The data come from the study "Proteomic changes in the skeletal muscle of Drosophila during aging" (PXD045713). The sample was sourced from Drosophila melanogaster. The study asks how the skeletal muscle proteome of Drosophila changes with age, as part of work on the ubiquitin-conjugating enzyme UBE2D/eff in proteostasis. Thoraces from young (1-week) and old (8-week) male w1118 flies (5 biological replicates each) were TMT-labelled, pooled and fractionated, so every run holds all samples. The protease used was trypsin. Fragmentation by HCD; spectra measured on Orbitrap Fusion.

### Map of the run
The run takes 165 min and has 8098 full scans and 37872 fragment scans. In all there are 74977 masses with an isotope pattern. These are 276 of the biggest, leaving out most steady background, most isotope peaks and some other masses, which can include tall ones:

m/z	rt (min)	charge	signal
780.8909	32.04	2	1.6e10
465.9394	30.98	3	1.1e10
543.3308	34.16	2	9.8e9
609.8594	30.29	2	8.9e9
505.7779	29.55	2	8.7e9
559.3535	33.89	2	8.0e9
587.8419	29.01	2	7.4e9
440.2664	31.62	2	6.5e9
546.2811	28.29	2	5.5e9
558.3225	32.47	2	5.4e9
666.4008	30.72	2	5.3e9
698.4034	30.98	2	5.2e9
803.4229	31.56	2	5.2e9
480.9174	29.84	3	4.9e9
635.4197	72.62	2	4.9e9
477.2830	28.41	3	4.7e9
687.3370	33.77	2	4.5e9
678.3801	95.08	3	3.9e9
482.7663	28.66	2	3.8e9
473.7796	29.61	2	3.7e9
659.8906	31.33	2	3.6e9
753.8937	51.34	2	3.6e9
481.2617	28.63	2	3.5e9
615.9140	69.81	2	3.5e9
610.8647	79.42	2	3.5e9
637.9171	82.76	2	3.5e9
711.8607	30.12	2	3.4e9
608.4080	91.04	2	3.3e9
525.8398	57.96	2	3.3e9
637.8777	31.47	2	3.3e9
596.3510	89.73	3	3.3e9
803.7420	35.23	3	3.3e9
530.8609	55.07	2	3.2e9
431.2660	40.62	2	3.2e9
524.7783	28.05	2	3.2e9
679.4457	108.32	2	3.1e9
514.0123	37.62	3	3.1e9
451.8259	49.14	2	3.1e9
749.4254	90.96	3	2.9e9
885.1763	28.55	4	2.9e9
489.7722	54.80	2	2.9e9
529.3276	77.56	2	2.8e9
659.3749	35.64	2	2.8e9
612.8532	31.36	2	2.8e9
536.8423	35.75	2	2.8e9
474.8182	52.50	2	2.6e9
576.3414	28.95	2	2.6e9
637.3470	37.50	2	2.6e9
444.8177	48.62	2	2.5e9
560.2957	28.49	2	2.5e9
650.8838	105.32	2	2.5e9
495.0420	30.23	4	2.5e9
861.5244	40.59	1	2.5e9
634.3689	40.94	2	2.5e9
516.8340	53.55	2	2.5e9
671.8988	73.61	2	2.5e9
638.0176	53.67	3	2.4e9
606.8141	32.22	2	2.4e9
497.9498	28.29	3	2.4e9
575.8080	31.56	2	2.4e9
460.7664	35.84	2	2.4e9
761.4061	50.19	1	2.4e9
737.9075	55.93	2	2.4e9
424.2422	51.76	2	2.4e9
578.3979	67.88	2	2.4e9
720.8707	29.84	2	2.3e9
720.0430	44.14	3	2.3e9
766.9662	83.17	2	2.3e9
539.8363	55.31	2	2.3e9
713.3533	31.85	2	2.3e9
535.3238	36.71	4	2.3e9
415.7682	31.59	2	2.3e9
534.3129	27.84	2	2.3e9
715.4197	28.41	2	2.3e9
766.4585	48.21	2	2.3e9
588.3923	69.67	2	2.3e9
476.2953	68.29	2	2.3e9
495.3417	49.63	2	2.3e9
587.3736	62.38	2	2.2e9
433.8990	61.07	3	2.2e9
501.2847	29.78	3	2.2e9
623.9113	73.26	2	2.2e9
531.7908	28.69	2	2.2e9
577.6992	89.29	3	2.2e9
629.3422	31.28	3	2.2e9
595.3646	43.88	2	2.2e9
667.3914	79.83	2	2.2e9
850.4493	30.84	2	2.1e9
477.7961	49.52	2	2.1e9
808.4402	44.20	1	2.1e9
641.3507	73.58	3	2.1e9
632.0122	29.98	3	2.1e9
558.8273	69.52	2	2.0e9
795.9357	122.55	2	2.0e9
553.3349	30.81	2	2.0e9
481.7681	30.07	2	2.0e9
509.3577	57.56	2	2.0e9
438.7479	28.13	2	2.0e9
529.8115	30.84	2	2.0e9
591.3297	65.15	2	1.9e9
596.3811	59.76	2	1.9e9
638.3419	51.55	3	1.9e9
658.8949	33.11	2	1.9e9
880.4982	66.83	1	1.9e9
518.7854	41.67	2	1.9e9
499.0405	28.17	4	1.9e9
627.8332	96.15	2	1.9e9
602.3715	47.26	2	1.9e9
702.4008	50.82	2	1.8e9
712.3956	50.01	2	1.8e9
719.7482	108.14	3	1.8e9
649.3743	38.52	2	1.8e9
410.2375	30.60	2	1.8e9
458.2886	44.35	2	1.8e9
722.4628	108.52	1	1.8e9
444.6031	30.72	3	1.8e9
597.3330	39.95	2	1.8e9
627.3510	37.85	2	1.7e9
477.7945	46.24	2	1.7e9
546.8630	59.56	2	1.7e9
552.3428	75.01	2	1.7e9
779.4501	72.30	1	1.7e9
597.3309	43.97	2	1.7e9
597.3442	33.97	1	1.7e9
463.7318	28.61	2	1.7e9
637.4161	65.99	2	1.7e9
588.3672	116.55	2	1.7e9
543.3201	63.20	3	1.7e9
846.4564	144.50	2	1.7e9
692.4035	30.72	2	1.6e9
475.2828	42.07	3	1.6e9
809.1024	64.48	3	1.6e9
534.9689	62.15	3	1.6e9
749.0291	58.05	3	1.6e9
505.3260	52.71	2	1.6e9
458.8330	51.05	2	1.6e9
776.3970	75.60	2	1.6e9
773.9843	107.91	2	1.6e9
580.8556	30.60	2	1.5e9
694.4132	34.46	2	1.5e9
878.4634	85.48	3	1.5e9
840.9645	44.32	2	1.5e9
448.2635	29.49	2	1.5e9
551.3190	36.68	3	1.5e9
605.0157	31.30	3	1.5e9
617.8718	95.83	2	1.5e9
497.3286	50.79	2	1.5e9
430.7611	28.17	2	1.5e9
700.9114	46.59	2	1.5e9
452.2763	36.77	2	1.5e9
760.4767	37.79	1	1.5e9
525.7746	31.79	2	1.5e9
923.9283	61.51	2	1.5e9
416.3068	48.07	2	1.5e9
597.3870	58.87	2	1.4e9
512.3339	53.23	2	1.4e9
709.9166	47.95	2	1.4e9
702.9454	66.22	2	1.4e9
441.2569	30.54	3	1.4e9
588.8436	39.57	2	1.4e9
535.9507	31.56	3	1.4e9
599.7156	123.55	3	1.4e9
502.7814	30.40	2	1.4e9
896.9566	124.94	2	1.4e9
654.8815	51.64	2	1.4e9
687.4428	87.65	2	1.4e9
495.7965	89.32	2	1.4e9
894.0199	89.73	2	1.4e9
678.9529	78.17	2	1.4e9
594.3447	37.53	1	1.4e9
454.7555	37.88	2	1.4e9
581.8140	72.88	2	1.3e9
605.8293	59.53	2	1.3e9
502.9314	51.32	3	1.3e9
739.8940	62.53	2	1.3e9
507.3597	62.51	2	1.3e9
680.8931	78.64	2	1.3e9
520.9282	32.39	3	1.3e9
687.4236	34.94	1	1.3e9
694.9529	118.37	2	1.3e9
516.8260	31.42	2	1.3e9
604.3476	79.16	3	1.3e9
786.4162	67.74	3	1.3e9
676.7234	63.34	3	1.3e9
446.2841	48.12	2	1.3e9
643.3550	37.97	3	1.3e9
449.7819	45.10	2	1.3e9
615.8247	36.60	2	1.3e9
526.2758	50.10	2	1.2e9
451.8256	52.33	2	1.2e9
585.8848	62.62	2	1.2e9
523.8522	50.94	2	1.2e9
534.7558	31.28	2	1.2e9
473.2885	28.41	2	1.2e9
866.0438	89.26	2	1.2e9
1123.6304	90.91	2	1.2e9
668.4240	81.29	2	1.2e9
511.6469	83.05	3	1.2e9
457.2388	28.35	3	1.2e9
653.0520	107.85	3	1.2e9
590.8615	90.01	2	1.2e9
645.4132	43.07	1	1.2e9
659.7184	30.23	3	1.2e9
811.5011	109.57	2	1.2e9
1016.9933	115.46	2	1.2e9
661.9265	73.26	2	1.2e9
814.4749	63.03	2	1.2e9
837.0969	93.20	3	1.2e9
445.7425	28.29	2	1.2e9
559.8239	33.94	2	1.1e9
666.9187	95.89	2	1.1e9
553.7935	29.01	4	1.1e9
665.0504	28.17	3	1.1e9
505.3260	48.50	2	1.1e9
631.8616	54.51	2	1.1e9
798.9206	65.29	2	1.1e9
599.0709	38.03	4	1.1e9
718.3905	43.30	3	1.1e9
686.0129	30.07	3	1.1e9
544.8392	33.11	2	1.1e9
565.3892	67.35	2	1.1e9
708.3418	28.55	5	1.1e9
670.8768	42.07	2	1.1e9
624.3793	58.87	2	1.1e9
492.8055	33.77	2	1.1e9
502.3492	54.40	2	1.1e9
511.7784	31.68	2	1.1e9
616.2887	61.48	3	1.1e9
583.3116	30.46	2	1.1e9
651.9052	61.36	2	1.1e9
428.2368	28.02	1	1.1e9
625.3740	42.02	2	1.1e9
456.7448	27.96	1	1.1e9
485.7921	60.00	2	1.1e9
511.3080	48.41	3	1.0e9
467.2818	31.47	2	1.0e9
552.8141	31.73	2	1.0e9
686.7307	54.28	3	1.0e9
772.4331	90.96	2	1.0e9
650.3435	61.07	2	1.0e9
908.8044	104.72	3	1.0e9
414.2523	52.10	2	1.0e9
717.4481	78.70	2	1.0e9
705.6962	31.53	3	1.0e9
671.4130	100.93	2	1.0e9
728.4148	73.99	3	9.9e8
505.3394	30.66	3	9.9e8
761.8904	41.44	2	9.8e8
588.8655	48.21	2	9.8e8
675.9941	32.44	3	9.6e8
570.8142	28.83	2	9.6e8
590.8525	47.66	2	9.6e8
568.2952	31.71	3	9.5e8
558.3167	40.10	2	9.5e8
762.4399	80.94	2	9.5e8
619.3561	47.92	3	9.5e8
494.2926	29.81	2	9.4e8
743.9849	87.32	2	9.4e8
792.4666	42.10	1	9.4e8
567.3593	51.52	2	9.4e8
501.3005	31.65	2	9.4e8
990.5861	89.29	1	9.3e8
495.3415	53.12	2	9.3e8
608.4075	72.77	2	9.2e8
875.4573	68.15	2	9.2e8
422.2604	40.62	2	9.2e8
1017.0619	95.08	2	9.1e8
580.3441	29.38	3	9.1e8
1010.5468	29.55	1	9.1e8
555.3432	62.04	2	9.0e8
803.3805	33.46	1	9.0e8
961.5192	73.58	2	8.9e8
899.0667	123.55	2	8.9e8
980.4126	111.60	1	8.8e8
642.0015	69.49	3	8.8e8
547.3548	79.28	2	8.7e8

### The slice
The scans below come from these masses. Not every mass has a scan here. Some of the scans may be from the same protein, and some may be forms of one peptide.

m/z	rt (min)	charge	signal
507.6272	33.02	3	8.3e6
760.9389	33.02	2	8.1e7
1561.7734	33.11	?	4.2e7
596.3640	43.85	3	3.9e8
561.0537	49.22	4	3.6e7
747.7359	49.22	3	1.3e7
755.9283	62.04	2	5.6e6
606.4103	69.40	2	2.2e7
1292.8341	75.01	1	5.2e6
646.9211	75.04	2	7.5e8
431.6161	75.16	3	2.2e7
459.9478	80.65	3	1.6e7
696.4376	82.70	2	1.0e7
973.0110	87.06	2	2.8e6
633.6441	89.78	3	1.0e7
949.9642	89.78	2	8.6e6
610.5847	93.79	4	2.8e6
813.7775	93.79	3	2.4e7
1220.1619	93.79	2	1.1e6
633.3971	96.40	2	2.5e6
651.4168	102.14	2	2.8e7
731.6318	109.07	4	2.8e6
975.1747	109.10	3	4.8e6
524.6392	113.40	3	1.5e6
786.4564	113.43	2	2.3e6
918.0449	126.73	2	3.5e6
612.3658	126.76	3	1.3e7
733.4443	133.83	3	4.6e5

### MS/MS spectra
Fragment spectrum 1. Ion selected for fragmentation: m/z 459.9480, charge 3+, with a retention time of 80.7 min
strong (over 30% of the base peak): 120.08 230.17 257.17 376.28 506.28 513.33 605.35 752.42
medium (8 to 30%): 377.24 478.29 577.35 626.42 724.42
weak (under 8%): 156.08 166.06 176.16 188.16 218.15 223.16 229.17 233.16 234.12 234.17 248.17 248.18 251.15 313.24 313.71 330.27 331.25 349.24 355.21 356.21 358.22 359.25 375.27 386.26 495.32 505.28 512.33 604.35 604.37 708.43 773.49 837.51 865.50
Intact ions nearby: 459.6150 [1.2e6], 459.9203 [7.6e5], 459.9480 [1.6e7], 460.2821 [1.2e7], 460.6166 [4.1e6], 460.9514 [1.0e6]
Proposed peptides:
1. (tmt)-FEVFIHK(tmt), probability 99%
Protein: GH16429p (RagC-D, Q7K519)
Assignments: 120.08 -> imm F | 223.16 -> internal IH-CO | 230.17 -> intact tag | 251.15 -> internal IH | 257.17 -> y2++ | 313.71 -> y3++ | 349.24 -> a1 | 359.25 -> y1-NH3 | 376.28 -> y1 | 377.24 -> b1 | 478.29 -> a2 | 495.32 -> y2-H2O | 506.28 -> b2 | 513.33 -> y2 | 577.35 -> a3 | 605.35 -> b3 | 626.42 -> y3 | 724.42 -> a4 | 752.42 -> b4 | 773.49 -> y4 | 837.51 -> a5 | 865.50 -> b5

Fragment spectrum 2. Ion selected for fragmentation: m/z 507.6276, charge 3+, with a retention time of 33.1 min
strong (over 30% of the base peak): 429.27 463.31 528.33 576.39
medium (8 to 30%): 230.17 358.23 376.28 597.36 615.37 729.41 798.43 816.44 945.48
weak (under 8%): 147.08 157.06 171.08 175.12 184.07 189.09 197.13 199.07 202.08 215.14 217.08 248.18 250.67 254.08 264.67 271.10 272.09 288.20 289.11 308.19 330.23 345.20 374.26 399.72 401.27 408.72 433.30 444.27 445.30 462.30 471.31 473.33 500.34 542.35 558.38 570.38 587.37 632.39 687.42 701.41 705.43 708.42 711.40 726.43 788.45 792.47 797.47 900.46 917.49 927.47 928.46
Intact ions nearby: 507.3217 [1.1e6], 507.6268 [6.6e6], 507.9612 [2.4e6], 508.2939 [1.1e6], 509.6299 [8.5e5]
Proposed peptides:
1. (tmt)-QAVSNSEISK(tmt), probability 99%
Protein: Eukaryotic translation initiation factor 4G1, isoform B (eIF4G1, A8DZ29)
Assignments: 184.07 -> internal SN-H2O | 189.09 -> internal SE-CO | 199.07 -> internal SE-H2O | 202.08 -> internal SN | 217.08 -> internal SE | 230.17 -> intact tag | 271.10 -> internal SNS-H2O | 289.11 -> internal SNS | 330.23 -> a1 | 358.23 -> b1 | 376.28 -> y1 | 401.27 -> a2 | 429.27 -> b2 | 445.30 -> y2-H2O | 463.31 -> y2 | 500.34 -> a3 | 528.33 -> b3 | 558.38 -> y3-H2O | 576.39 -> y3 | 587.37 -> a4 | 597.36 -> b4-H2O | 615.37 -> b4 | 687.42 -> y4-H2O | 701.41 -> a5 | 705.43 -> y4 | 711.40 -> b5-H2O | 729.41 -> b5 | 788.45 -> a6 | 792.47 -> y5 | 798.43 -> b6-H2O | 816.44 -> b6 | 917.49 -> a7 | 927.47 -> b7-H2O | 928.46 -> b7-NH3 | 945.48 -> b7

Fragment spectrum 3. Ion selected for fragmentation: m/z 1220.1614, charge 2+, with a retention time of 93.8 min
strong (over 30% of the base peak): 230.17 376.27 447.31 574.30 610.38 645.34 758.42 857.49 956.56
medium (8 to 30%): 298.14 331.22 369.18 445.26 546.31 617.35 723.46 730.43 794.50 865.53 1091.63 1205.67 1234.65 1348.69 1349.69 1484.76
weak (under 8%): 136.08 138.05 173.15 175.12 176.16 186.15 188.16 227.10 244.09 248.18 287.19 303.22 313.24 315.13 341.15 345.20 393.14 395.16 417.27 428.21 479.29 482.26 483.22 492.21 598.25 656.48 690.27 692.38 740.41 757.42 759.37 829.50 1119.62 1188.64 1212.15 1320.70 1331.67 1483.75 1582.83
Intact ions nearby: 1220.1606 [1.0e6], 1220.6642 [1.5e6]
Proposed peptides:
1. (tmt)-TNEALVVYDNPEAAIYAK(tmt), probability 99%
Protein: RE70333p (cg1316, Q9VZE4)
Assignments: 136.08 -> imm Y | 227.10 -> internal PE | 230.17 -> intact tag | 244.09 -> internal NE | 298.14 -> internal PEA | 303.22 -> a1 | 315.13 -> internal NEA | 331.22 -> b1 | 341.15 -> internal NPE | 369.18 -> internal PEAA | 376.27 -> y1 | 393.14 -> internal YDN | 417.27 -> a2 | 428.21 -> internal NEAL | 445.26 -> b2 | 447.31 -> y2 | 482.26 -> internal PEAAI | 492.21 -> internal VYDN | 546.31 -> a3 | 574.30 -> b3 | 610.38 -> y3 | 617.35 -> a4 | 645.34 -> b4 | 723.46 -> y4 | 730.43 -> a5 | 740.41 -> b5-H2O | 758.42 -> b5 | 794.50 -> y5 | 829.50 -> a6 | 857.49 -> b6 | 865.53 -> y6 | 956.56 -> b7 | 1091.63 -> y8 | 1119.62 -> b8 | 1188.64 -> y9-NH3 | 1205.67 -> y9 | 1234.65 -> b9 | 1320.70 -> y10 | 1331.67 -> b10-NH3 | 1348.69 -> b10 | 1349.69 -> b10 M+1 | 1483.75 -> y11 | 1484.76 -> y11 M+1 | 1582.83 -> y12

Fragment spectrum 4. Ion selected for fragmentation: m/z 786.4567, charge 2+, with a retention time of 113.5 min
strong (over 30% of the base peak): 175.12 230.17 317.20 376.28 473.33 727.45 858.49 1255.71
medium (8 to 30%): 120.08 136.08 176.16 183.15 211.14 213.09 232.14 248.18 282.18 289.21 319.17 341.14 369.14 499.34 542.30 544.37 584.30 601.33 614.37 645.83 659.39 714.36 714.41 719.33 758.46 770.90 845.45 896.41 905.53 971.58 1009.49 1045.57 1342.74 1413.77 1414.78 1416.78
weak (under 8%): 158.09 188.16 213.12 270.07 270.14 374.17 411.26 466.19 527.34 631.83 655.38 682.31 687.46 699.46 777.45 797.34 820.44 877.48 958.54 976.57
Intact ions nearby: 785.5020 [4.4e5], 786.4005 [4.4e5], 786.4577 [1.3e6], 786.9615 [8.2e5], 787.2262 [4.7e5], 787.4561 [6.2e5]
Proposed peptides:
1. (tmt)-SPISLMIPITDR, probability 99%
Protein: WD repeat-containing protein 55 homolog (CG14722, Q8T088)
Assignments: 158.09 -> y1-NH3 | 175.12 -> y1 | 183.15 -> internal PI-CO | 211.14 -> internal PI | 230.17 -> intact tag | 289.21 -> a1 | 317.20 -> b1 | 374.17 -> y3-NH3 | 411.26 -> internal PISL | 499.34 -> a3 | 527.34 -> b3 | 542.30 -> internal PISLM | 584.30 -> y5-NH3 | 601.33 -> y5 | 614.37 -> b4 | 655.38 -> internal PISLMI | 699.46 -> a5 | 714.41 -> y6 | 727.45 -> b5 | 777.45 -> precursor-H2O++ | 845.45 -> y7 | 858.49 -> b6 | 958.54 -> y8 | 971.58 -> b7 | 1045.57 -> y9 | 1255.71 -> y11

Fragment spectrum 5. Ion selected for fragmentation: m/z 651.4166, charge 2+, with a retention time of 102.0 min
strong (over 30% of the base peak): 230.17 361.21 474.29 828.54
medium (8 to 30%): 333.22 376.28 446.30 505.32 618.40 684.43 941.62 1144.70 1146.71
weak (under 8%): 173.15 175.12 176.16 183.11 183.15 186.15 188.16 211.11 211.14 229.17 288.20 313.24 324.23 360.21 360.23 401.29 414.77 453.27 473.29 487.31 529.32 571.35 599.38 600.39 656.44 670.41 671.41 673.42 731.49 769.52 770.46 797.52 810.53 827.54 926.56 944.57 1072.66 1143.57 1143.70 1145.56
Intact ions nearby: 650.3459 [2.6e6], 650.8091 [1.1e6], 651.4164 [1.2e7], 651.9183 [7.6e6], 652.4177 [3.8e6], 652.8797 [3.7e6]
Proposed peptides:
1. (tmt)-MIPILEK(tmt), probability 50%
2. (tmt)-MLPILEK(tmt), probability 50%
Mass alone cannot separate the I and L versions.
Protein: Uncharacterized protein (Dmel\CG31897, Q8IPF4)
Assignments (first sequence): 183.15 -> internal IP-CO | 211.14 -> internal IP | 230.17 -> intact tag | 324.23 -> internal IPI | 333.22 -> a1 | 361.21 -> b1 | 376.28 -> y1 | 414.77 -> y5++ | 446.30 -> a2 | 453.27 -> internal PILE | 474.29 -> b2 | 487.31 -> y2-H2O | 505.32 -> y2 | 571.35 -> b3 | 600.39 -> y3-H2O | 618.40 -> y3 | 656.44 -> a4 | 684.43 -> b4 | 731.49 -> y4 | 769.52 -> a5 | 797.52 -> b5 | 810.53 -> y5-H2O | 828.54 -> y5 | 926.56 -> b6 | 941.62 -> y6

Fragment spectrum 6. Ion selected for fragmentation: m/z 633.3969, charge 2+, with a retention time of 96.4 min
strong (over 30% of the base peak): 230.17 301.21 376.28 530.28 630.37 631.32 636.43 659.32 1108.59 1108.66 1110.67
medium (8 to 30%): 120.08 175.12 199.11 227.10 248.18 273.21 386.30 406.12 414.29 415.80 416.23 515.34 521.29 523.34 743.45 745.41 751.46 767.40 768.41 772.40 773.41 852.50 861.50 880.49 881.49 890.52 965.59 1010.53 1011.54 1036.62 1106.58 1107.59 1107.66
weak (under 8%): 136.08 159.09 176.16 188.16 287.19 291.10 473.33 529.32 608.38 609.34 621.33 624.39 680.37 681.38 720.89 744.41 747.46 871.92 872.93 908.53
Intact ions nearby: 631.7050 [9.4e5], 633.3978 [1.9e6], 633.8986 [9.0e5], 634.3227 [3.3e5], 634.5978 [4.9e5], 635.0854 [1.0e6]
Proposed peptides:
1. (tmt)-ALTDLFK(tmt), probability 99%
Protein: Midasin (Dmel\CG13185, A8DYB0)
Assignments: 120.08 -> imm F | 230.17 -> intact tag | 273.21 -> a1 | 301.21 -> b1 | 376.28 -> y1 | 386.30 -> a2 | 414.29 -> b2 | 515.34 -> b3 | 523.34 -> y2 | 624.39 -> precursor-H2O++ | 630.37 -> b4 | 636.43 -> y3 | 743.45 -> b5 | 751.46 -> y4 | 852.50 -> y5 | 890.52 -> b6 | 965.59 -> y6

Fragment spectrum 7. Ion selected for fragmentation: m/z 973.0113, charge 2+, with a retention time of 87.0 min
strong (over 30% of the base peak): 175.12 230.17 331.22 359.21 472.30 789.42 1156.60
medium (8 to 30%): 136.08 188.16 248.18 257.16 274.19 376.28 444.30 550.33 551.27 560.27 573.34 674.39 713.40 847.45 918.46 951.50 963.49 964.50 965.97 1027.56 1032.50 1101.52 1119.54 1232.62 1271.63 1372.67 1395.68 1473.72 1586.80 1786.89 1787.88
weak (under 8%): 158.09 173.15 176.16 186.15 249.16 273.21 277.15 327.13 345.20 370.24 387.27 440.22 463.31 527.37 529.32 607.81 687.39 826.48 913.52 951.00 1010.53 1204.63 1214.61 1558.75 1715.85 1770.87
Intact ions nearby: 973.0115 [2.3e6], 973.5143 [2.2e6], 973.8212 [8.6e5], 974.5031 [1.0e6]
Proposed peptides:
1. (tmt)-EITTDENSLYYIVR, probability 99%
Protein: LD34181p (SA1, Q9VM62)
Assignments: 136.08 -> imm Y | 158.09 -> y1-NH3 | 175.12 -> y1 | 230.17 -> intact tag | 249.16 -> internal LY-CO | 257.16 -> y2-NH3 | 274.19 -> y2 | 277.15 -> internal LY | 327.13 -> internal YY | 331.22 -> a1 | 359.21 -> b1 | 370.24 -> y3-NH3 | 387.27 -> y3 | 440.22 -> internal LYY | 444.30 -> a2 | 472.30 -> b2 | 550.33 -> y4 | 573.34 -> b3 | 674.39 -> b4 | 713.40 -> y5 | 789.42 -> b5 | 826.48 -> y6 | 913.52 -> y7 | 918.46 -> b6 | 964.50 -> precursor-NH3++ | 1010.53 -> y8-NH3 | 1027.56 -> y8 | 1032.50 -> b7 | 1101.52 -> b8-H2O | 1119.54 -> b8 | 1156.60 -> y9 | 1204.63 -> a9 | 1214.61 -> b9-H2O | 1232.62 -> b9 | 1271.63 -> y10 | 1372.67 -> y11 | 1395.68 -> b10 | 1473.72 -> y12 | 1558.75 -> b11 | 1586.80 -> y13

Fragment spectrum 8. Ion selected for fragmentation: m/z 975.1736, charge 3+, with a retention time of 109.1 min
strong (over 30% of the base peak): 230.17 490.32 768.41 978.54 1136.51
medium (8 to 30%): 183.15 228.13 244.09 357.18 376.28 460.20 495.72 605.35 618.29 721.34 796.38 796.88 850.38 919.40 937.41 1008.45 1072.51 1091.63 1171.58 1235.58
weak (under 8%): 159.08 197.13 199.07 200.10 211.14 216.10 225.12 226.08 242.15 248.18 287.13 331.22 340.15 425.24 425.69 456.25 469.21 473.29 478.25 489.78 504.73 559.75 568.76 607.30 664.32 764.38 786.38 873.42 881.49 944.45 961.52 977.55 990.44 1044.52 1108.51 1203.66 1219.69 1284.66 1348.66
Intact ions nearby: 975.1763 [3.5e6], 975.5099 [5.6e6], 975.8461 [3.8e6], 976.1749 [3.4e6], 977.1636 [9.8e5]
Proposed peptides:
1. (tmt)-TM(ox)EGGESAQVLNELQIPIYDNK(tmt), probability 99%
Protein: CLIP domain-containing serine protease (CG1299, Q8SXG6)
Assignments: 159.08 -> internal SA | 183.15 -> internal IP-CO | 200.10 -> internal AQ | 211.14 -> internal IP | 216.10 -> internal NE-CO | 226.08 -> internal NE-H2O | 228.13 -> internal QV | 230.17 -> intact tag | 242.15 -> internal LQ | 244.09 -> internal NE | 287.13 -> internal SAQ | 331.22 -> b1 | 357.18 -> internal LNE | 376.28 -> y1 | 456.25 -> internal VLNE | 473.29 -> y2-NH3 | 478.25 -> b2 | 489.78 -> y6++ | 490.32 -> y2 | 605.35 -> y3 | 607.30 -> b3 | 664.32 -> b4 | 721.34 -> b5 | 768.41 -> y4 | 786.38 -> b6-CH4SO | 850.38 -> b6 | 873.42 -> b7-CH4SO | 881.49 -> y5 | 919.40 -> b7-H2O | 937.41 -> b7 | 944.45 -> b8-CH4SO | 961.52 -> y6-NH3 | 978.54 -> y6 | 990.44 -> b8-H2O | 1008.45 -> b8 | 1072.51 -> b9-CH4SO | 1091.63 -> y7 | 1108.51 -> a9 | 1136.51 -> b9 | 1171.58 -> b10-CH4SO | 1219.69 -> y8 | 1235.58 -> b10 | 1284.66 -> b11-CH4SO | 1348.66 -> b11

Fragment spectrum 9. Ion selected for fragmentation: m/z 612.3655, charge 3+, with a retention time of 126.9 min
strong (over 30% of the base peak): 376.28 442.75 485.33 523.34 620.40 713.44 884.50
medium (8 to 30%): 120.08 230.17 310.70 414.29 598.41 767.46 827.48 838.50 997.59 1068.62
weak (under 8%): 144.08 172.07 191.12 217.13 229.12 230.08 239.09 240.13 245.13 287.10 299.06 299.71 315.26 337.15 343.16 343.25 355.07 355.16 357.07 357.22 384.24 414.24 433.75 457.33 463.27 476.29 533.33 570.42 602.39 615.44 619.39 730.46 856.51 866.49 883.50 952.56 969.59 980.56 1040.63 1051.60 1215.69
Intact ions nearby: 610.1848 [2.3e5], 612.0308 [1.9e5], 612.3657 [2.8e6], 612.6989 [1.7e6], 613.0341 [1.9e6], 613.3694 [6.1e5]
Proposed peptides:
1. (tmt)-IAAIDNGLAFPFK(tmt), probability 99%
Protein: Phosphatidylinositol 4-kinase type 2 (Pi4KIIalpha, Q8STF7)
Assignments: 120.08 -> imm F | 144.08 -> internal NG-CO | 172.07 -> internal NG | 217.13 -> internal FP-CO | 229.12 -> internal ID | 230.08 -> internal DN | 230.17 -> intact tag | 245.13 -> internal FP | 287.10 -> internal DNG | 310.70 -> y3++ | 315.26 -> a1 | 343.16 -> internal IDN | 343.25 -> b1 | 376.28 -> y1 | 384.24 -> y4++ | 414.29 -> b2 | 457.33 -> a3 | 476.29 -> y6++ | 485.33 -> b3 | 523.34 -> y2 | 570.42 -> a4 | 598.41 -> b4 | 602.39 -> y3-H2O | 620.40 -> y3 | 713.44 -> b5 | 767.46 -> y4 | 827.48 -> b6 | 838.50 -> y5 | 856.51 -> a7 | 866.49 -> b7-H2O | 884.50 -> b7 | 969.59 -> a8 | 980.56 -> b8-NH3 | 997.59 -> b8 | 1040.63 -> a9 | 1051.60 -> b9-NH3 | 1068.62 -> b9 | 1215.69 -> b10

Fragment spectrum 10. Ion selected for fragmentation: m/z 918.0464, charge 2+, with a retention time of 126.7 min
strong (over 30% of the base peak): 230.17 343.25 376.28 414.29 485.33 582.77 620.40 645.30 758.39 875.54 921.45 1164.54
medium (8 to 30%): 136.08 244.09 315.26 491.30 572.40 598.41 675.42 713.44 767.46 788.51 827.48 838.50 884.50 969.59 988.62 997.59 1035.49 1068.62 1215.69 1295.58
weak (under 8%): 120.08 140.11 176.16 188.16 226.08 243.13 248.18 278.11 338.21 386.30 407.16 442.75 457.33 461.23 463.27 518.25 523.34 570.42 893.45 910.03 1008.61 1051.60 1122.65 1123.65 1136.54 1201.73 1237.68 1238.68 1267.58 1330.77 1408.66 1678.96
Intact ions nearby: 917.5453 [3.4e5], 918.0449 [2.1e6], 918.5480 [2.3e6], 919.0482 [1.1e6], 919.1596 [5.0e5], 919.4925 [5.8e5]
The same neutral mass as scan 9, at another charge and at about the same time. Recurring here: scan 9's b8, b9, b10, y1, y2, y3, y4 and y5.
Proposed peptides:
1. (tmt)-IAAIDNGLAFPFK(tmt), probability 99%
Protein: Phosphatidylinositol 4-kinase type 2 (Pi4KIIalpha, Q8STF7)
Assignments: 120.08 -> imm F | 230.17 -> intact tag | 315.26 -> a1 | 343.25 -> b1 | 376.28 -> y1 | 386.30 -> a2 | 414.29 -> b2 | 457.33 -> a3 | 485.33 -> b3 | 523.34 -> y2 | 570.42 -> a4 | 598.41 -> b4 | 620.40 -> y3 | 713.44 -> b5 | 767.46 -> y4 | 827.48 -> b6 | 838.50 -> y5 | 884.50 -> b7 | 969.59 -> a8 | 997.59 -> b8 | 1008.61 -> y7 | 1051.60 -> b9-NH3 | 1068.62 -> b9 | 1122.65 -> y8 | 1123.65 -> y8 M+1 | 1215.69 -> b10 | 1237.68 -> y9 | 1238.68 -> y9 M+1

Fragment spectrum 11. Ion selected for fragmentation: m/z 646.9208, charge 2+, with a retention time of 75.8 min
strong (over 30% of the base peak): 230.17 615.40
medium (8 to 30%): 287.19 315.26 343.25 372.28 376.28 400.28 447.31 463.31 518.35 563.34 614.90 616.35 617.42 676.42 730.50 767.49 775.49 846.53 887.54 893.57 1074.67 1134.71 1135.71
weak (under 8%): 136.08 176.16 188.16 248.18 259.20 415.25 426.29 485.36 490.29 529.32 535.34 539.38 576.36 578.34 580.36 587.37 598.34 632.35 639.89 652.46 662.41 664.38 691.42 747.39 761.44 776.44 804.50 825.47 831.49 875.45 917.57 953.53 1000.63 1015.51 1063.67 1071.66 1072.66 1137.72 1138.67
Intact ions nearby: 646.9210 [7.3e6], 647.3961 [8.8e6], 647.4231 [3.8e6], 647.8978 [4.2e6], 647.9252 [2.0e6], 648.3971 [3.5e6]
Proposed peptides:
1. (tmt)-GIYIVAAK(tmt), probability 99%
Protein: HL08109p (Acaa, Q9VL70)
Assignments: 136.08 -> imm Y | 230.17 -> intact tag | 259.20 -> a1 | 287.19 -> b1 | 372.28 -> a2 | 376.28 -> y1 | 400.28 -> b2 | 447.31 -> y2 | 518.35 -> y3 | 535.34 -> a3 | 563.34 -> b3 | 617.42 -> y4 | 676.42 -> b4 | 730.50 -> y5 | 775.49 -> b5 | 846.53 -> b6 | 893.57 -> y6 | 917.57 -> b7

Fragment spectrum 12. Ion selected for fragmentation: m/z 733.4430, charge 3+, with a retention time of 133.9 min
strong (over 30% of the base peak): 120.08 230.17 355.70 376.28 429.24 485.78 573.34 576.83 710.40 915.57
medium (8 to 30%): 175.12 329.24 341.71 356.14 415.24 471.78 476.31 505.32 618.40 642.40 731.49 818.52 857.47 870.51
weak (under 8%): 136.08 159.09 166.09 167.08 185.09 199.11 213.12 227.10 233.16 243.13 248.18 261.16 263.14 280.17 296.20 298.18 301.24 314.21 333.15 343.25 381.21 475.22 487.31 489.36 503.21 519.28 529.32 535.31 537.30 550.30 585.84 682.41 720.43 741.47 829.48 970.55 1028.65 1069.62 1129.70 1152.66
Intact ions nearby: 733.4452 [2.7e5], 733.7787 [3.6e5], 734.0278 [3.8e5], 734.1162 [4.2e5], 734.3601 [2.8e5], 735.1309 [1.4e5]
Proposed peptides:
1. (tmt)-LTEHFIVTLPSLLEK(tmt), probability 99%
Protein: LD34181p (SA1, Q9VM62)
Assignments: 120.08 -> imm F | 167.08 -> internal PS-H2O | 185.09 -> internal PS | 230.17 -> intact tag | 233.16 -> internal FI-CO | 243.13 -> internal LE | 261.16 -> internal FI | 280.17 -> internal LPS-H2O | 296.20 -> internal IVT-H2O | 298.18 -> internal LPS | 314.21 -> internal IVT | 343.25 -> b1 | 355.70 -> b4++ | 376.28 -> y1 | 429.24 -> b5++ | 485.78 -> b6++ | 487.31 -> y2-H2O | 505.32 -> y2 | 535.31 -> b7++ | 573.34 -> b3 | 576.83 -> b8-H2O++ | 585.84 -> b8++ | 618.40 -> y3 | 682.41 -> a4 | 710.40 -> b4 | 731.49 -> y4 | 818.52 -> y5 | 829.48 -> a5 | 857.47 -> b5 | 915.57 -> y6 | 970.55 -> b6 | 1028.65 -> y7 | 1069.62 -> b7 | 1129.70 -> y8 | 1152.66 -> b8-H2O

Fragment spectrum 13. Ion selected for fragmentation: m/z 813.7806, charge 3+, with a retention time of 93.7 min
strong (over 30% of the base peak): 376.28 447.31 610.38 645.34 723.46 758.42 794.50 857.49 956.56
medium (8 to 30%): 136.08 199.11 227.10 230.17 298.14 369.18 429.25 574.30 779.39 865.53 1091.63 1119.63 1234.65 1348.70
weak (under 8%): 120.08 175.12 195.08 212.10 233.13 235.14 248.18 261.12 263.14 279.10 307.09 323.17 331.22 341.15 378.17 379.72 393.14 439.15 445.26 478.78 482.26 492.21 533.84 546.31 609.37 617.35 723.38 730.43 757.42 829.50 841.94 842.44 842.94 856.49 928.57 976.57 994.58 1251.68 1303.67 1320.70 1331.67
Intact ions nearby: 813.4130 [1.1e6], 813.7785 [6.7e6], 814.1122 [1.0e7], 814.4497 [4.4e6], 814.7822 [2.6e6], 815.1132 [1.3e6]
The same neutral mass as scan 3, at another charge and at about the same time. Recurring here: that scan's y1, y2, y3, y4, y5, y6, y8 and y10.
Proposed peptides:
1. (tmt)-TNEALVVYDNPEAAIYAK(tmt), probability 99%
Protein: RE70333p (cg1316, Q9VZE4)
Assignments: 136.08 -> imm Y | 199.11 -> internal PE-CO | 212.10 -> internal NP | 227.10 -> internal PE | 230.17 -> intact tag | 235.14 -> internal VY-CO | 263.14 -> internal VY | 279.10 -> internal YD | 298.14 -> internal PEA | 331.22 -> b1 | 341.15 -> internal NPE | 369.18 -> internal PEAA | 376.28 -> y1 | 378.17 -> internal VYD | 393.14 -> internal YDN | 445.26 -> b2 | 447.31 -> y2 | 482.26 -> internal PEAAI | 492.21 -> internal VYDN | 574.30 -> b3 | 610.38 -> y3 | 617.35 -> a4 | 645.34 -> b4 | 723.46 -> y4 | 730.43 -> a5 | 758.42 -> b5 | 794.50 -> y5 | 829.50 -> a6 | 857.49 -> b6 | 865.53 -> y6 | 928.57 -> a7 | 956.56 -> b7 | 976.57 -> y7-H2O | 994.58 -> y7 | 1091.63 -> y8 | 1119.63 -> b8 | 1234.65 -> b9 | 1303.67 -> y10-NH3 | 1320.70 -> y10 | 1331.67 -> b10-NH3 | 1348.70 -> b10

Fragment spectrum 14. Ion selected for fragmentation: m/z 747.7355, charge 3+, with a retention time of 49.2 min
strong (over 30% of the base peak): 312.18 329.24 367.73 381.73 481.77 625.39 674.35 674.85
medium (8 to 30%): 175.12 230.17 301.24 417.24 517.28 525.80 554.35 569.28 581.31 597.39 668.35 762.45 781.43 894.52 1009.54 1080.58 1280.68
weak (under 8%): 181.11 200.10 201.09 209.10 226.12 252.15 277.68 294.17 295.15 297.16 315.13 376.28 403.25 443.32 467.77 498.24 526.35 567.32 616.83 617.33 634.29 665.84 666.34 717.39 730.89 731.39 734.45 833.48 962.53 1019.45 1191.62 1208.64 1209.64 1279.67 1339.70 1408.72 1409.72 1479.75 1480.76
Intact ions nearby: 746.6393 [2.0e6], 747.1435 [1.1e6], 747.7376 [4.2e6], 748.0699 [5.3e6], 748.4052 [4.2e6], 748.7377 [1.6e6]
Proposed peptides:
1. (tmt)-VPQAHAEAQADLLVAADHR, probability 99%
Protein: FI03684p (CG10512-RA, B5RIN9)
Assignments: 175.12 -> y1 | 181.11 -> internal AH-CO | 200.10 -> internal QA | 201.09 -> internal AE | 209.10 -> internal AH | 226.12 -> internal PQ | 230.17 -> intact tag | 294.17 -> y2-H2O | 295.15 -> y2-NH3 | 297.16 -> internal PQA | 301.24 -> a1 | 312.18 -> y2 | 315.13 -> internal QAD | 329.24 -> b1 | 381.73 -> b5++ | 417.24 -> b6++ | 481.77 -> b7++ | 498.24 -> y4 | 517.28 -> b8++ | 526.35 -> a3 | 554.35 -> b3 | 569.28 -> y5 | 581.31 -> b9++ | 597.39 -> a4 | 616.83 -> b10++ | 617.33 -> b10++ M+1 | 625.39 -> b4 | 634.29 -> internal PQAHAE | 665.84 -> b11-NH3++ | 666.34 -> b11-NH3++ M+1 | 668.35 -> y6 | 674.35 -> b11++ | 674.85 -> b11++ M+1 | 730.89 -> b12++ | 731.39 -> b12++ M+1 | 734.45 -> a5 | 762.45 -> b5 | 781.43 -> y7 | 833.48 -> b6 | 894.52 -> y8 | 962.53 -> b7 | 1009.54 -> y9 | 1080.58 -> y10 | 1191.62 -> y11-NH3 | 1208.64 -> y11 | 1209.64 -> y11 M+1 | 1279.67 -> y12 | 1280.68 -> y12 M+1 | 1408.72 -> y13 | 1409.72 -> y13 M+1 | 1479.75 -> y14 | 1480.76 -> y14 M+1

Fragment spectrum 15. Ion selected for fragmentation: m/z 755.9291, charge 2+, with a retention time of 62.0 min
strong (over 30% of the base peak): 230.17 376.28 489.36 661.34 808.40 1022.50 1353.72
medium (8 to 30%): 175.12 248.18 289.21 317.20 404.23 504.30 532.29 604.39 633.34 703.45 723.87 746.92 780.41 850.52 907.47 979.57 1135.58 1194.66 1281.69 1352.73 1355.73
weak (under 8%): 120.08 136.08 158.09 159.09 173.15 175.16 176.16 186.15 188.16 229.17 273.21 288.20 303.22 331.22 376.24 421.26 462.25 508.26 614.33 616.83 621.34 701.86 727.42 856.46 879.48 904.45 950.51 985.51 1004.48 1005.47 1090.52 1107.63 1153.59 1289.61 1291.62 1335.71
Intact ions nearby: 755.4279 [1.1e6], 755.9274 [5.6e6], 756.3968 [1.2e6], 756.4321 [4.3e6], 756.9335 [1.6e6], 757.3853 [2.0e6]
Proposed peptides:
1. (tmt)-SSQEFVDLK(tmt), probability 99%
Protein: LD34181p (SA1, Q9VM62)
Assignments: 120.08 -> imm F | 230.17 -> intact tag | 289.21 -> a1 | 317.20 -> b1 | 376.24 -> a2 | 376.28 -> y1 | 404.23 -> b2 | 489.36 -> y2 | 504.30 -> a3 | 532.29 -> b3 | 604.39 -> y3 | 633.34 -> a4 | 661.34 -> b4 | 703.45 -> y4 | 746.92 -> precursor-H2O++ | 780.41 -> a5 | 808.40 -> b5 | 850.52 -> y5 | 879.48 -> a6 | 907.47 -> b6 | 979.57 -> y6 | 1004.48 -> b7-H2O | 1005.47 -> b7-NH3 | 1022.50 -> b7 | 1107.63 -> y7 | 1135.58 -> b8 | 1194.66 -> y8

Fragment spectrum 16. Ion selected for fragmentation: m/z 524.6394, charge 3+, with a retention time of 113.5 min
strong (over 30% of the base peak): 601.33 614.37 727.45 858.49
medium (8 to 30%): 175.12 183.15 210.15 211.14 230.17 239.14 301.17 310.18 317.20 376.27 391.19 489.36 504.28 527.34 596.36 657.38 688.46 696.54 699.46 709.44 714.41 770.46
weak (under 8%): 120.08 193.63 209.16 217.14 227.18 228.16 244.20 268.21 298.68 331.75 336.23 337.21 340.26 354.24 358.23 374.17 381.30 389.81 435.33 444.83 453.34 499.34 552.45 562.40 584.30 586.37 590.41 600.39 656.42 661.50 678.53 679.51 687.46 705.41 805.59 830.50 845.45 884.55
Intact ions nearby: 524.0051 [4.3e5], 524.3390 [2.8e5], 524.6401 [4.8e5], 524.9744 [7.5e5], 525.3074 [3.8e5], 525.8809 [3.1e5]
The same neutral mass as scan 4, at another charge and at about the same time. The peaks in common include scan 4's b3, b4, b5, b6, y1, y5, y6 and y7.
Proposed peptides:
1. (tmt)-SPISLMIPITDR, probability 99%
Protein: WD repeat-containing protein 55 homolog (CG14722, Q8T088)
Assignments: 175.12 -> y1 | 183.15 -> internal PI-CO | 211.14 -> internal PI | 230.17 -> intact tag | 301.17 -> y5++ | 317.20 -> b1 | 374.17 -> y3-NH3 | 391.19 -> y3 | 499.34 -> a3 | 504.28 -> y4 | 527.34 -> b3 | 584.30 -> y5-NH3 | 586.37 -> a4 | 596.36 -> b4-H2O | 601.33 -> y5 | 614.37 -> b4 | 699.46 -> a5 | 709.44 -> b5-H2O | 714.41 -> y6 | 727.45 -> b5 | 830.50 -> a6 | 845.45 -> y7 | 858.49 -> b6
Further peaks fit a co-eluting peptide: (tmt)-QLADLLPTIK(tmt), charge 3, m/z 524.00; its peaks: 376.27 -> y1 | 489.36 -> y2 | 590.41 -> y3 | 657.38 -> b4 | 687.46 -> y4 | 770.46 -> b5

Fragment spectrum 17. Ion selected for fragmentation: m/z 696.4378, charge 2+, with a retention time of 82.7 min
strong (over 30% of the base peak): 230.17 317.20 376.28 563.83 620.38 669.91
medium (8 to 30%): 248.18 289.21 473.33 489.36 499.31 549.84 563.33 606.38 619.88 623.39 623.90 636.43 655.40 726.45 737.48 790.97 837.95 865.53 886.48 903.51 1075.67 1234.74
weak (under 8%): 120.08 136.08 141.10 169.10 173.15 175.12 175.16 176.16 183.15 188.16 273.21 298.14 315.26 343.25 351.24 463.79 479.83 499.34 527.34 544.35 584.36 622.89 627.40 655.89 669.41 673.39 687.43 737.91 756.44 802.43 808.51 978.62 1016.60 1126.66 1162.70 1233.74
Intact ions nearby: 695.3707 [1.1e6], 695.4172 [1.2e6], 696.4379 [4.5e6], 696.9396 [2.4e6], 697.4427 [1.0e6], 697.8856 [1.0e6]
Proposed peptides:
1. (tmt)-SPLGATFIK(tmt), probability 99%
Protein: RE09848p (Dmel\CG13014, Q9VXF0)
Assignments: 120.08 -> imm F | 230.17 -> intact tag | 289.21 -> a1 | 317.20 -> b1 | 376.28 -> y1 | 489.36 -> y2 | 499.34 -> a3 | 527.34 -> b3 | 584.36 -> b4 | 627.40 -> a5 | 636.43 -> y3 | 655.40 -> b5 | 687.43 -> precursor-H2O++ | 737.48 -> y4 | 756.44 -> b6 | 808.51 -> y5 | 865.53 -> y6 | 903.51 -> b7 | 978.62 -> y7 | 1016.60 -> b8 | 1075.67 -> y8

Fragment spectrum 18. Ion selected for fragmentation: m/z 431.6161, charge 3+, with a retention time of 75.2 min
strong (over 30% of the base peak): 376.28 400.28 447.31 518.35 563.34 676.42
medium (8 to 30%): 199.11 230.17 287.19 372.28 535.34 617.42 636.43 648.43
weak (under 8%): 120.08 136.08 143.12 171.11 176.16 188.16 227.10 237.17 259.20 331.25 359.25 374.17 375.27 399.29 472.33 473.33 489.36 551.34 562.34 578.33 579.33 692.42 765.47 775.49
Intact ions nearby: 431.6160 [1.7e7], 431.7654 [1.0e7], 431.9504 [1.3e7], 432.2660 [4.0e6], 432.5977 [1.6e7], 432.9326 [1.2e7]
Same neutral mass as scan 11, at another charge. The peaks in common include scan 11's b2, b3, b4, b5, y1, y2, y3 and y4.
Proposed peptides:
1. (tmt)-GIYIVAAK(tmt), probability 99%
Protein: HL08109p (Acaa, Q9VL70)
Assignments: 136.08 -> imm Y | 143.12 -> internal VA-CO | 171.11 -> internal VA | 230.17 -> intact tag | 259.20 -> a1 | 287.19 -> b1 | 359.25 -> y1-NH3 | 372.28 -> a2 | 376.28 -> y1 | 400.28 -> b2 | 447.31 -> y2 | 518.35 -> y3 | 535.34 -> a3 | 563.34 -> b3 | 617.42 -> y4 | 648.43 -> a4 | 676.42 -> b4 | 775.49 -> b5

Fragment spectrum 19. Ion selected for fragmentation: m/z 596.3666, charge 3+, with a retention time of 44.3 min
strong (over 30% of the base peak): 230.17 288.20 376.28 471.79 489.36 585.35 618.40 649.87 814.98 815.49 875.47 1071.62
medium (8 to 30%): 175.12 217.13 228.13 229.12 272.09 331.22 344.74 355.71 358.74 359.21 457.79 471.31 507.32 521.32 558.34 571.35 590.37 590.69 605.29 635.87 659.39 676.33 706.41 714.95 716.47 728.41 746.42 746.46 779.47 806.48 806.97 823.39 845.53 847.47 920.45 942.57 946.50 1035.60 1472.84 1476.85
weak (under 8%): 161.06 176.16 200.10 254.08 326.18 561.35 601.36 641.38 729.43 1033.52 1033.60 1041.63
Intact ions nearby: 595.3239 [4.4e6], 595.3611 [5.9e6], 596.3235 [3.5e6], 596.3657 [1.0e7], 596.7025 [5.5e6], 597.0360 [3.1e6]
Proposed peptides:
1. (tmt)-EK(tmt)PEVQELK(tmt), probability 99%
Protein: Uncharacterized protein, isoform F (EG:BACH48C10.5, X2JI50)
Assignments: 230.17 -> intact tag | 331.22 -> a1 | 358.74 -> b2++ | 359.21 -> b1 | 376.28 -> y1 | 471.79 -> b4++ | 489.36 -> y2 | 521.32 -> b5++ | 585.35 -> b6++ | 590.37 -> precursor-H2O+++ | 590.69 -> precursor-NH3+++ | 618.40 -> y3 | 649.87 -> b7++ | 706.41 -> b8++ | 714.95 -> y8++ | 716.47 -> b2 | 729.43 -> y4-NH3 | 746.46 -> y4 | 845.53 -> y5 | 942.57 -> b4 | 1041.63 -> b5 | 1071.62 -> y7

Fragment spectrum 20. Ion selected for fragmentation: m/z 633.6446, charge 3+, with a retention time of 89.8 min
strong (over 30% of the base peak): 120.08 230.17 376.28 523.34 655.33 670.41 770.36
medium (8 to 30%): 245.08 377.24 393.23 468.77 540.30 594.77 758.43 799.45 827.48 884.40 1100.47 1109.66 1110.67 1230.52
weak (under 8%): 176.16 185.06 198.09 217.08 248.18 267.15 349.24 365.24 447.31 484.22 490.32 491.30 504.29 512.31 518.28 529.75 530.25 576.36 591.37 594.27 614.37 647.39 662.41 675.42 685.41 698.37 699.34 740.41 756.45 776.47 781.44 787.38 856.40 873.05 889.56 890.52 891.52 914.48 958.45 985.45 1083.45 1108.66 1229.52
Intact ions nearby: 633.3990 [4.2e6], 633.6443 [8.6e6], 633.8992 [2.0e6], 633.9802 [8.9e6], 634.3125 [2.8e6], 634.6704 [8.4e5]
Proposed peptides:
1. (tmt)-YFDDNTDEFFK(tmt), probability 99%
Protein: E3 ubiquitin-protein ligase ariadne-1 (ari-1, Q94981)
Assignments: 120.08 -> imm F | 217.08 -> internal TD | 230.17 -> intact tag | 245.08 -> internal DE | 365.24 -> a1 | 376.28 -> y1 | 393.23 -> b1 | 512.31 -> a2 | 523.34 -> y2 | 540.30 -> b2 | 655.33 -> b3 | 670.41 -> y3 | 770.36 -> b4 | 781.44 -> y4-H2O | 799.45 -> y4 | 856.40 -> a5 | 884.40 -> b5 | 914.48 -> y5 | 985.45 -> b6 | 1083.45 -> b7-NH3 | 1100.47 -> b7 | 1229.52 -> b8 | 1230.52 -> b8 M+1

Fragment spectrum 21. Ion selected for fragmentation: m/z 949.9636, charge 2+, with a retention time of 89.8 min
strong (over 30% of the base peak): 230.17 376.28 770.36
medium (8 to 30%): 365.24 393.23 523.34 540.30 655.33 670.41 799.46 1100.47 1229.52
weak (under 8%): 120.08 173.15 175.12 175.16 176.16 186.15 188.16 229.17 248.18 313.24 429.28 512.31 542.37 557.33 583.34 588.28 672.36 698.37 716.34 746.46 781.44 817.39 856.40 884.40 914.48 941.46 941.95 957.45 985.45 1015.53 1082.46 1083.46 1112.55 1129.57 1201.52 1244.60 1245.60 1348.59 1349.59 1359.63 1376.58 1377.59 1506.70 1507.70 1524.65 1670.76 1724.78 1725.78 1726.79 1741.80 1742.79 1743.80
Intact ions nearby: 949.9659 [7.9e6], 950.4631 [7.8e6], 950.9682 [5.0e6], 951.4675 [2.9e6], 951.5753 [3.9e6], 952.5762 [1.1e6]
The same neutral mass as scan 20, at another charge and at about the same time. Shared peaks include that scan's b6, b7, b8, y1, y2, y3, y4 and y5.
Proposed peptides:
1. (tmt)-YFDDNTDEFFK(tmt), probability 99%
Protein: E3 ubiquitin-protein ligase ariadne-1 (ari-1, Q94981)
Assignments: 120.08 -> imm F | 230.17 -> intact tag | 365.24 -> a1 | 376.28 -> y1 | 393.23 -> b1 | 512.31 -> a2 | 523.34 -> y2 | 540.30 -> b2 | 655.33 -> b3 | 670.41 -> y3 | 770.36 -> b4 | 781.44 -> y4-H2O | 799.46 -> y4 | 856.40 -> a5 | 884.40 -> b5 | 914.48 -> y5 | 957.45 -> a6 | 985.45 -> b6 | 1015.53 -> y6 | 1082.46 -> b7-H2O | 1083.46 -> b7-NH3 | 1100.47 -> b7 | 1112.55 -> y7-NH3 | 1129.57 -> y7 | 1201.52 -> a8 | 1229.52 -> b8 | 1244.60 -> y8 | 1245.60 -> y8 M+1 | 1348.59 -> a9 | 1349.59 -> a9 M+1 | 1359.63 -> y9 | 1376.58 -> b9 | 1377.59 -> b9 M+1 | 1506.70 -> y10

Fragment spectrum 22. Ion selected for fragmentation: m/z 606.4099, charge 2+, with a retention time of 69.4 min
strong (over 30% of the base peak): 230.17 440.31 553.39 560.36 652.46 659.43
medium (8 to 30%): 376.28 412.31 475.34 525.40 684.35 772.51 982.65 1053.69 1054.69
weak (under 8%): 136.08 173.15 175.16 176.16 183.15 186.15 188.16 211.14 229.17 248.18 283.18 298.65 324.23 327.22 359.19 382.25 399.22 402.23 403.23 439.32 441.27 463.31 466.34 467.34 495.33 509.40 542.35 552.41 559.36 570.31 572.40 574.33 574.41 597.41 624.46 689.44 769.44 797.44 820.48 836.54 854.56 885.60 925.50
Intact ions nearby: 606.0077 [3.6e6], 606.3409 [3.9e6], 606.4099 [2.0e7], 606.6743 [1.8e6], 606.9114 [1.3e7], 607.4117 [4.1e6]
Proposed peptides:
1. (tmt)-PIIVSPK(tmt), probability 60%
2. (tmt)-IPIVPSK(tmt), probability 5%
3. (tmt)-IPIVSPK(tmt), probability 5%
Two adjacent residues could be the other way round.
Assignments (first sequence): 230.17 -> intact tag | 327.22 -> b1 | 376.28 -> y1 | 412.31 -> a2 | 440.31 -> b2 | 525.40 -> a3 | 542.35 -> y3-H2O | 553.39 -> b3 | 560.36 -> y3 | 597.41 -> precursor-H2O++ | 624.46 -> a4 | 652.46 -> b4 | 659.43 -> y4 | 772.51 -> y5 | 836.54 -> b6 | 885.60 -> y6

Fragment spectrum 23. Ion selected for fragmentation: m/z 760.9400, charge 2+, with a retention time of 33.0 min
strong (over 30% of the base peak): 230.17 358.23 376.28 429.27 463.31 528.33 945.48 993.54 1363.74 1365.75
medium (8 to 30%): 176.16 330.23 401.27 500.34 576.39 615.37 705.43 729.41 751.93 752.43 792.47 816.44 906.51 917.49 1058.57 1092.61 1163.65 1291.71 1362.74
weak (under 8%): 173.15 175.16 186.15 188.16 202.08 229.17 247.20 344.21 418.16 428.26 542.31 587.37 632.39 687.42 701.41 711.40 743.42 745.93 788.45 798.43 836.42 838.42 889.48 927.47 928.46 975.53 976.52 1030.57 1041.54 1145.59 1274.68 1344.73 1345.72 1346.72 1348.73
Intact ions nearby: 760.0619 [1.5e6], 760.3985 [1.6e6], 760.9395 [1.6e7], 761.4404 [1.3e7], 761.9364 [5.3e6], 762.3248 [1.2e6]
The same neutral mass as scan 2, at another charge and at about the same time. The peaks in common include scan 2's b5, b6, b7, y1, y2, y3, y4 and y5.
Proposed peptides:
1. (tmt)-QAVSNSEISK(tmt), probability 99%
Protein: Eukaryotic translation initiation factor 4G1, isoform B (eIF4G1, A8DZ29)
Assignments: 202.08 -> internal SN | 230.17 -> intact tag | 330.23 -> a1 | 358.23 -> b1 | 376.28 -> y1 | 401.27 -> a2 | 418.16 -> internal SNSE | 429.27 -> b2 | 463.31 -> y2 | 500.34 -> a3 | 528.33 -> b3 | 576.39 -> y3 | 587.37 -> a4 | 615.37 -> b4 | 687.42 -> y4-H2O | 701.41 -> a5 | 705.43 -> y4 | 711.40 -> b5-H2O | 729.41 -> b5 | 751.93 -> precursor-H2O++ | 752.43 -> precursor-NH3++ | 788.45 -> a6 | 792.47 -> y5 | 798.43 -> b6-H2O | 816.44 -> b6 | 889.48 -> y6-NH3 | 906.51 -> y6 | 917.49 -> a7 | 927.47 -> b7-H2O | 928.46 -> b7-NH3 | 945.48 -> b7 | 975.53 -> y7-H2O | 976.52 -> y7-NH3 | 993.54 -> y7 | 1030.57 -> a8 | 1041.54 -> b8-NH3 | 1058.57 -> b8 | 1092.61 -> y8 | 1145.59 -> b9 | 1163.65 -> y9

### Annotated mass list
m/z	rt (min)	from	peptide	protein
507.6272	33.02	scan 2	(tmt)-QAVSNSEISK(tmt)	eIF4G1
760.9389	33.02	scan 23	(tmt)-QAVSNSEISK(tmt)	eIF4G1
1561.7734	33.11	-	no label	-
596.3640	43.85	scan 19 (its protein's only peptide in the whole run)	(tmt)-EK(tmt)PEVQELK(tmt)	EG:BACH48C10.5 (rests on one peptide)
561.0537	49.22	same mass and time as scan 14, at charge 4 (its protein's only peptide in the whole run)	(tmt)-VPQAHAEAQADLLVAADHR	FI03684p (B5RIN9) (rests on one peptide)
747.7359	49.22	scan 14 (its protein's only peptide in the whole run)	(tmt)-VPQAHAEAQADLLVAADHR	FI03684p (B5RIN9) (rests on one peptide)
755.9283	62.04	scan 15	(tmt)-SSQEFVDLK(tmt)	SA1
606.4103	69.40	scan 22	(tmt)-PIIVSPK(tmt) (uncertain)	-
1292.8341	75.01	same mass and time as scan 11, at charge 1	(tmt)-GIYIVAAK(tmt)	Acaa
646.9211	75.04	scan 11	(tmt)-GIYIVAAK(tmt)	Acaa
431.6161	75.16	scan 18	(tmt)-GIYIVAAK(tmt)	Acaa
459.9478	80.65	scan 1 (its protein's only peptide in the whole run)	(tmt)-FEVFIHK(tmt)	RagC-D (rests on one peptide)
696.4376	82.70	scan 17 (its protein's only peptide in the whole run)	(tmt)-SPLGATFIK(tmt)	RE09848p (Q9VXF0) (rests on one peptide)
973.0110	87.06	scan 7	(tmt)-EITTDENSLYYIVR	SA1
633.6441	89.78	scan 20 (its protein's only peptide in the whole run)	(tmt)-YFDDNTDEFFK(tmt)	ari-1 (rests on one peptide)
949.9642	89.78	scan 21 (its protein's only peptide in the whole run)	(tmt)-YFDDNTDEFFK(tmt)	ari-1 (rests on one peptide)
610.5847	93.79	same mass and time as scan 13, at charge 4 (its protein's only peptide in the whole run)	(tmt)-TNEALVVYDNPEAAIYAK(tmt)	RE70333p (Q9VZE4) (rests on one peptide)
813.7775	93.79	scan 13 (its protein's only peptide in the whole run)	(tmt)-TNEALVVYDNPEAAIYAK(tmt)	RE70333p (Q9VZE4) (rests on one peptide)
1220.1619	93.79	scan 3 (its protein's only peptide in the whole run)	(tmt)-TNEALVVYDNPEAAIYAK(tmt)	RE70333p (Q9VZE4) (rests on one peptide)
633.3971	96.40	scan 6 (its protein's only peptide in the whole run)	(tmt)-ALTDLFK(tmt)	Midasin (A8DYB0) (rests on one peptide)
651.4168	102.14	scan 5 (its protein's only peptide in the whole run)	(tmt)-MIPILEK(tmt) (I or L uncertain)	Uncharacterized protein (Q8IPF4) (rests on one peptide)
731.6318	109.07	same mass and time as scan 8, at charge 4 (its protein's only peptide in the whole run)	(tmt)-TM(ox)EGGESAQVLNELQIPIYDNK(tmt)	CLIP domain-containing serine protease (Q8SXG6) (rests on one peptide)
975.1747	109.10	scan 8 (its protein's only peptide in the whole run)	(tmt)-TM(ox)EGGESAQVLNELQIPIYDNK(tmt)	CLIP domain-containing serine protease (Q8SXG6) (rests on one peptide)
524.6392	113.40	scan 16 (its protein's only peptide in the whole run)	(tmt)-SPISLMIPITDR	CG14722 (rests on one peptide)
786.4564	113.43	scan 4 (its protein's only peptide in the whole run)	(tmt)-SPISLMIPITDR	CG14722 (rests on one peptide)
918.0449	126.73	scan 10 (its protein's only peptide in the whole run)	(tmt)-IAAIDNGLAFPFK(tmt)	Pi4KIIalpha (rests on one peptide)
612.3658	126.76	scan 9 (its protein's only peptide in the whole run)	(tmt)-IAAIDNGLAFPFK(tmt)	Pi4KIIalpha (rests on one peptide)
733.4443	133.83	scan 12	(tmt)-LTEHFIVTLPSLLEK(tmt)	SA1

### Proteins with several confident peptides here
- Scans 7, 12 and 15: 3 peptides of LD34181p (SA1, Q9VM62). These scans cover residues 109-122, 596-610 and 978-986 of its 1127 residues.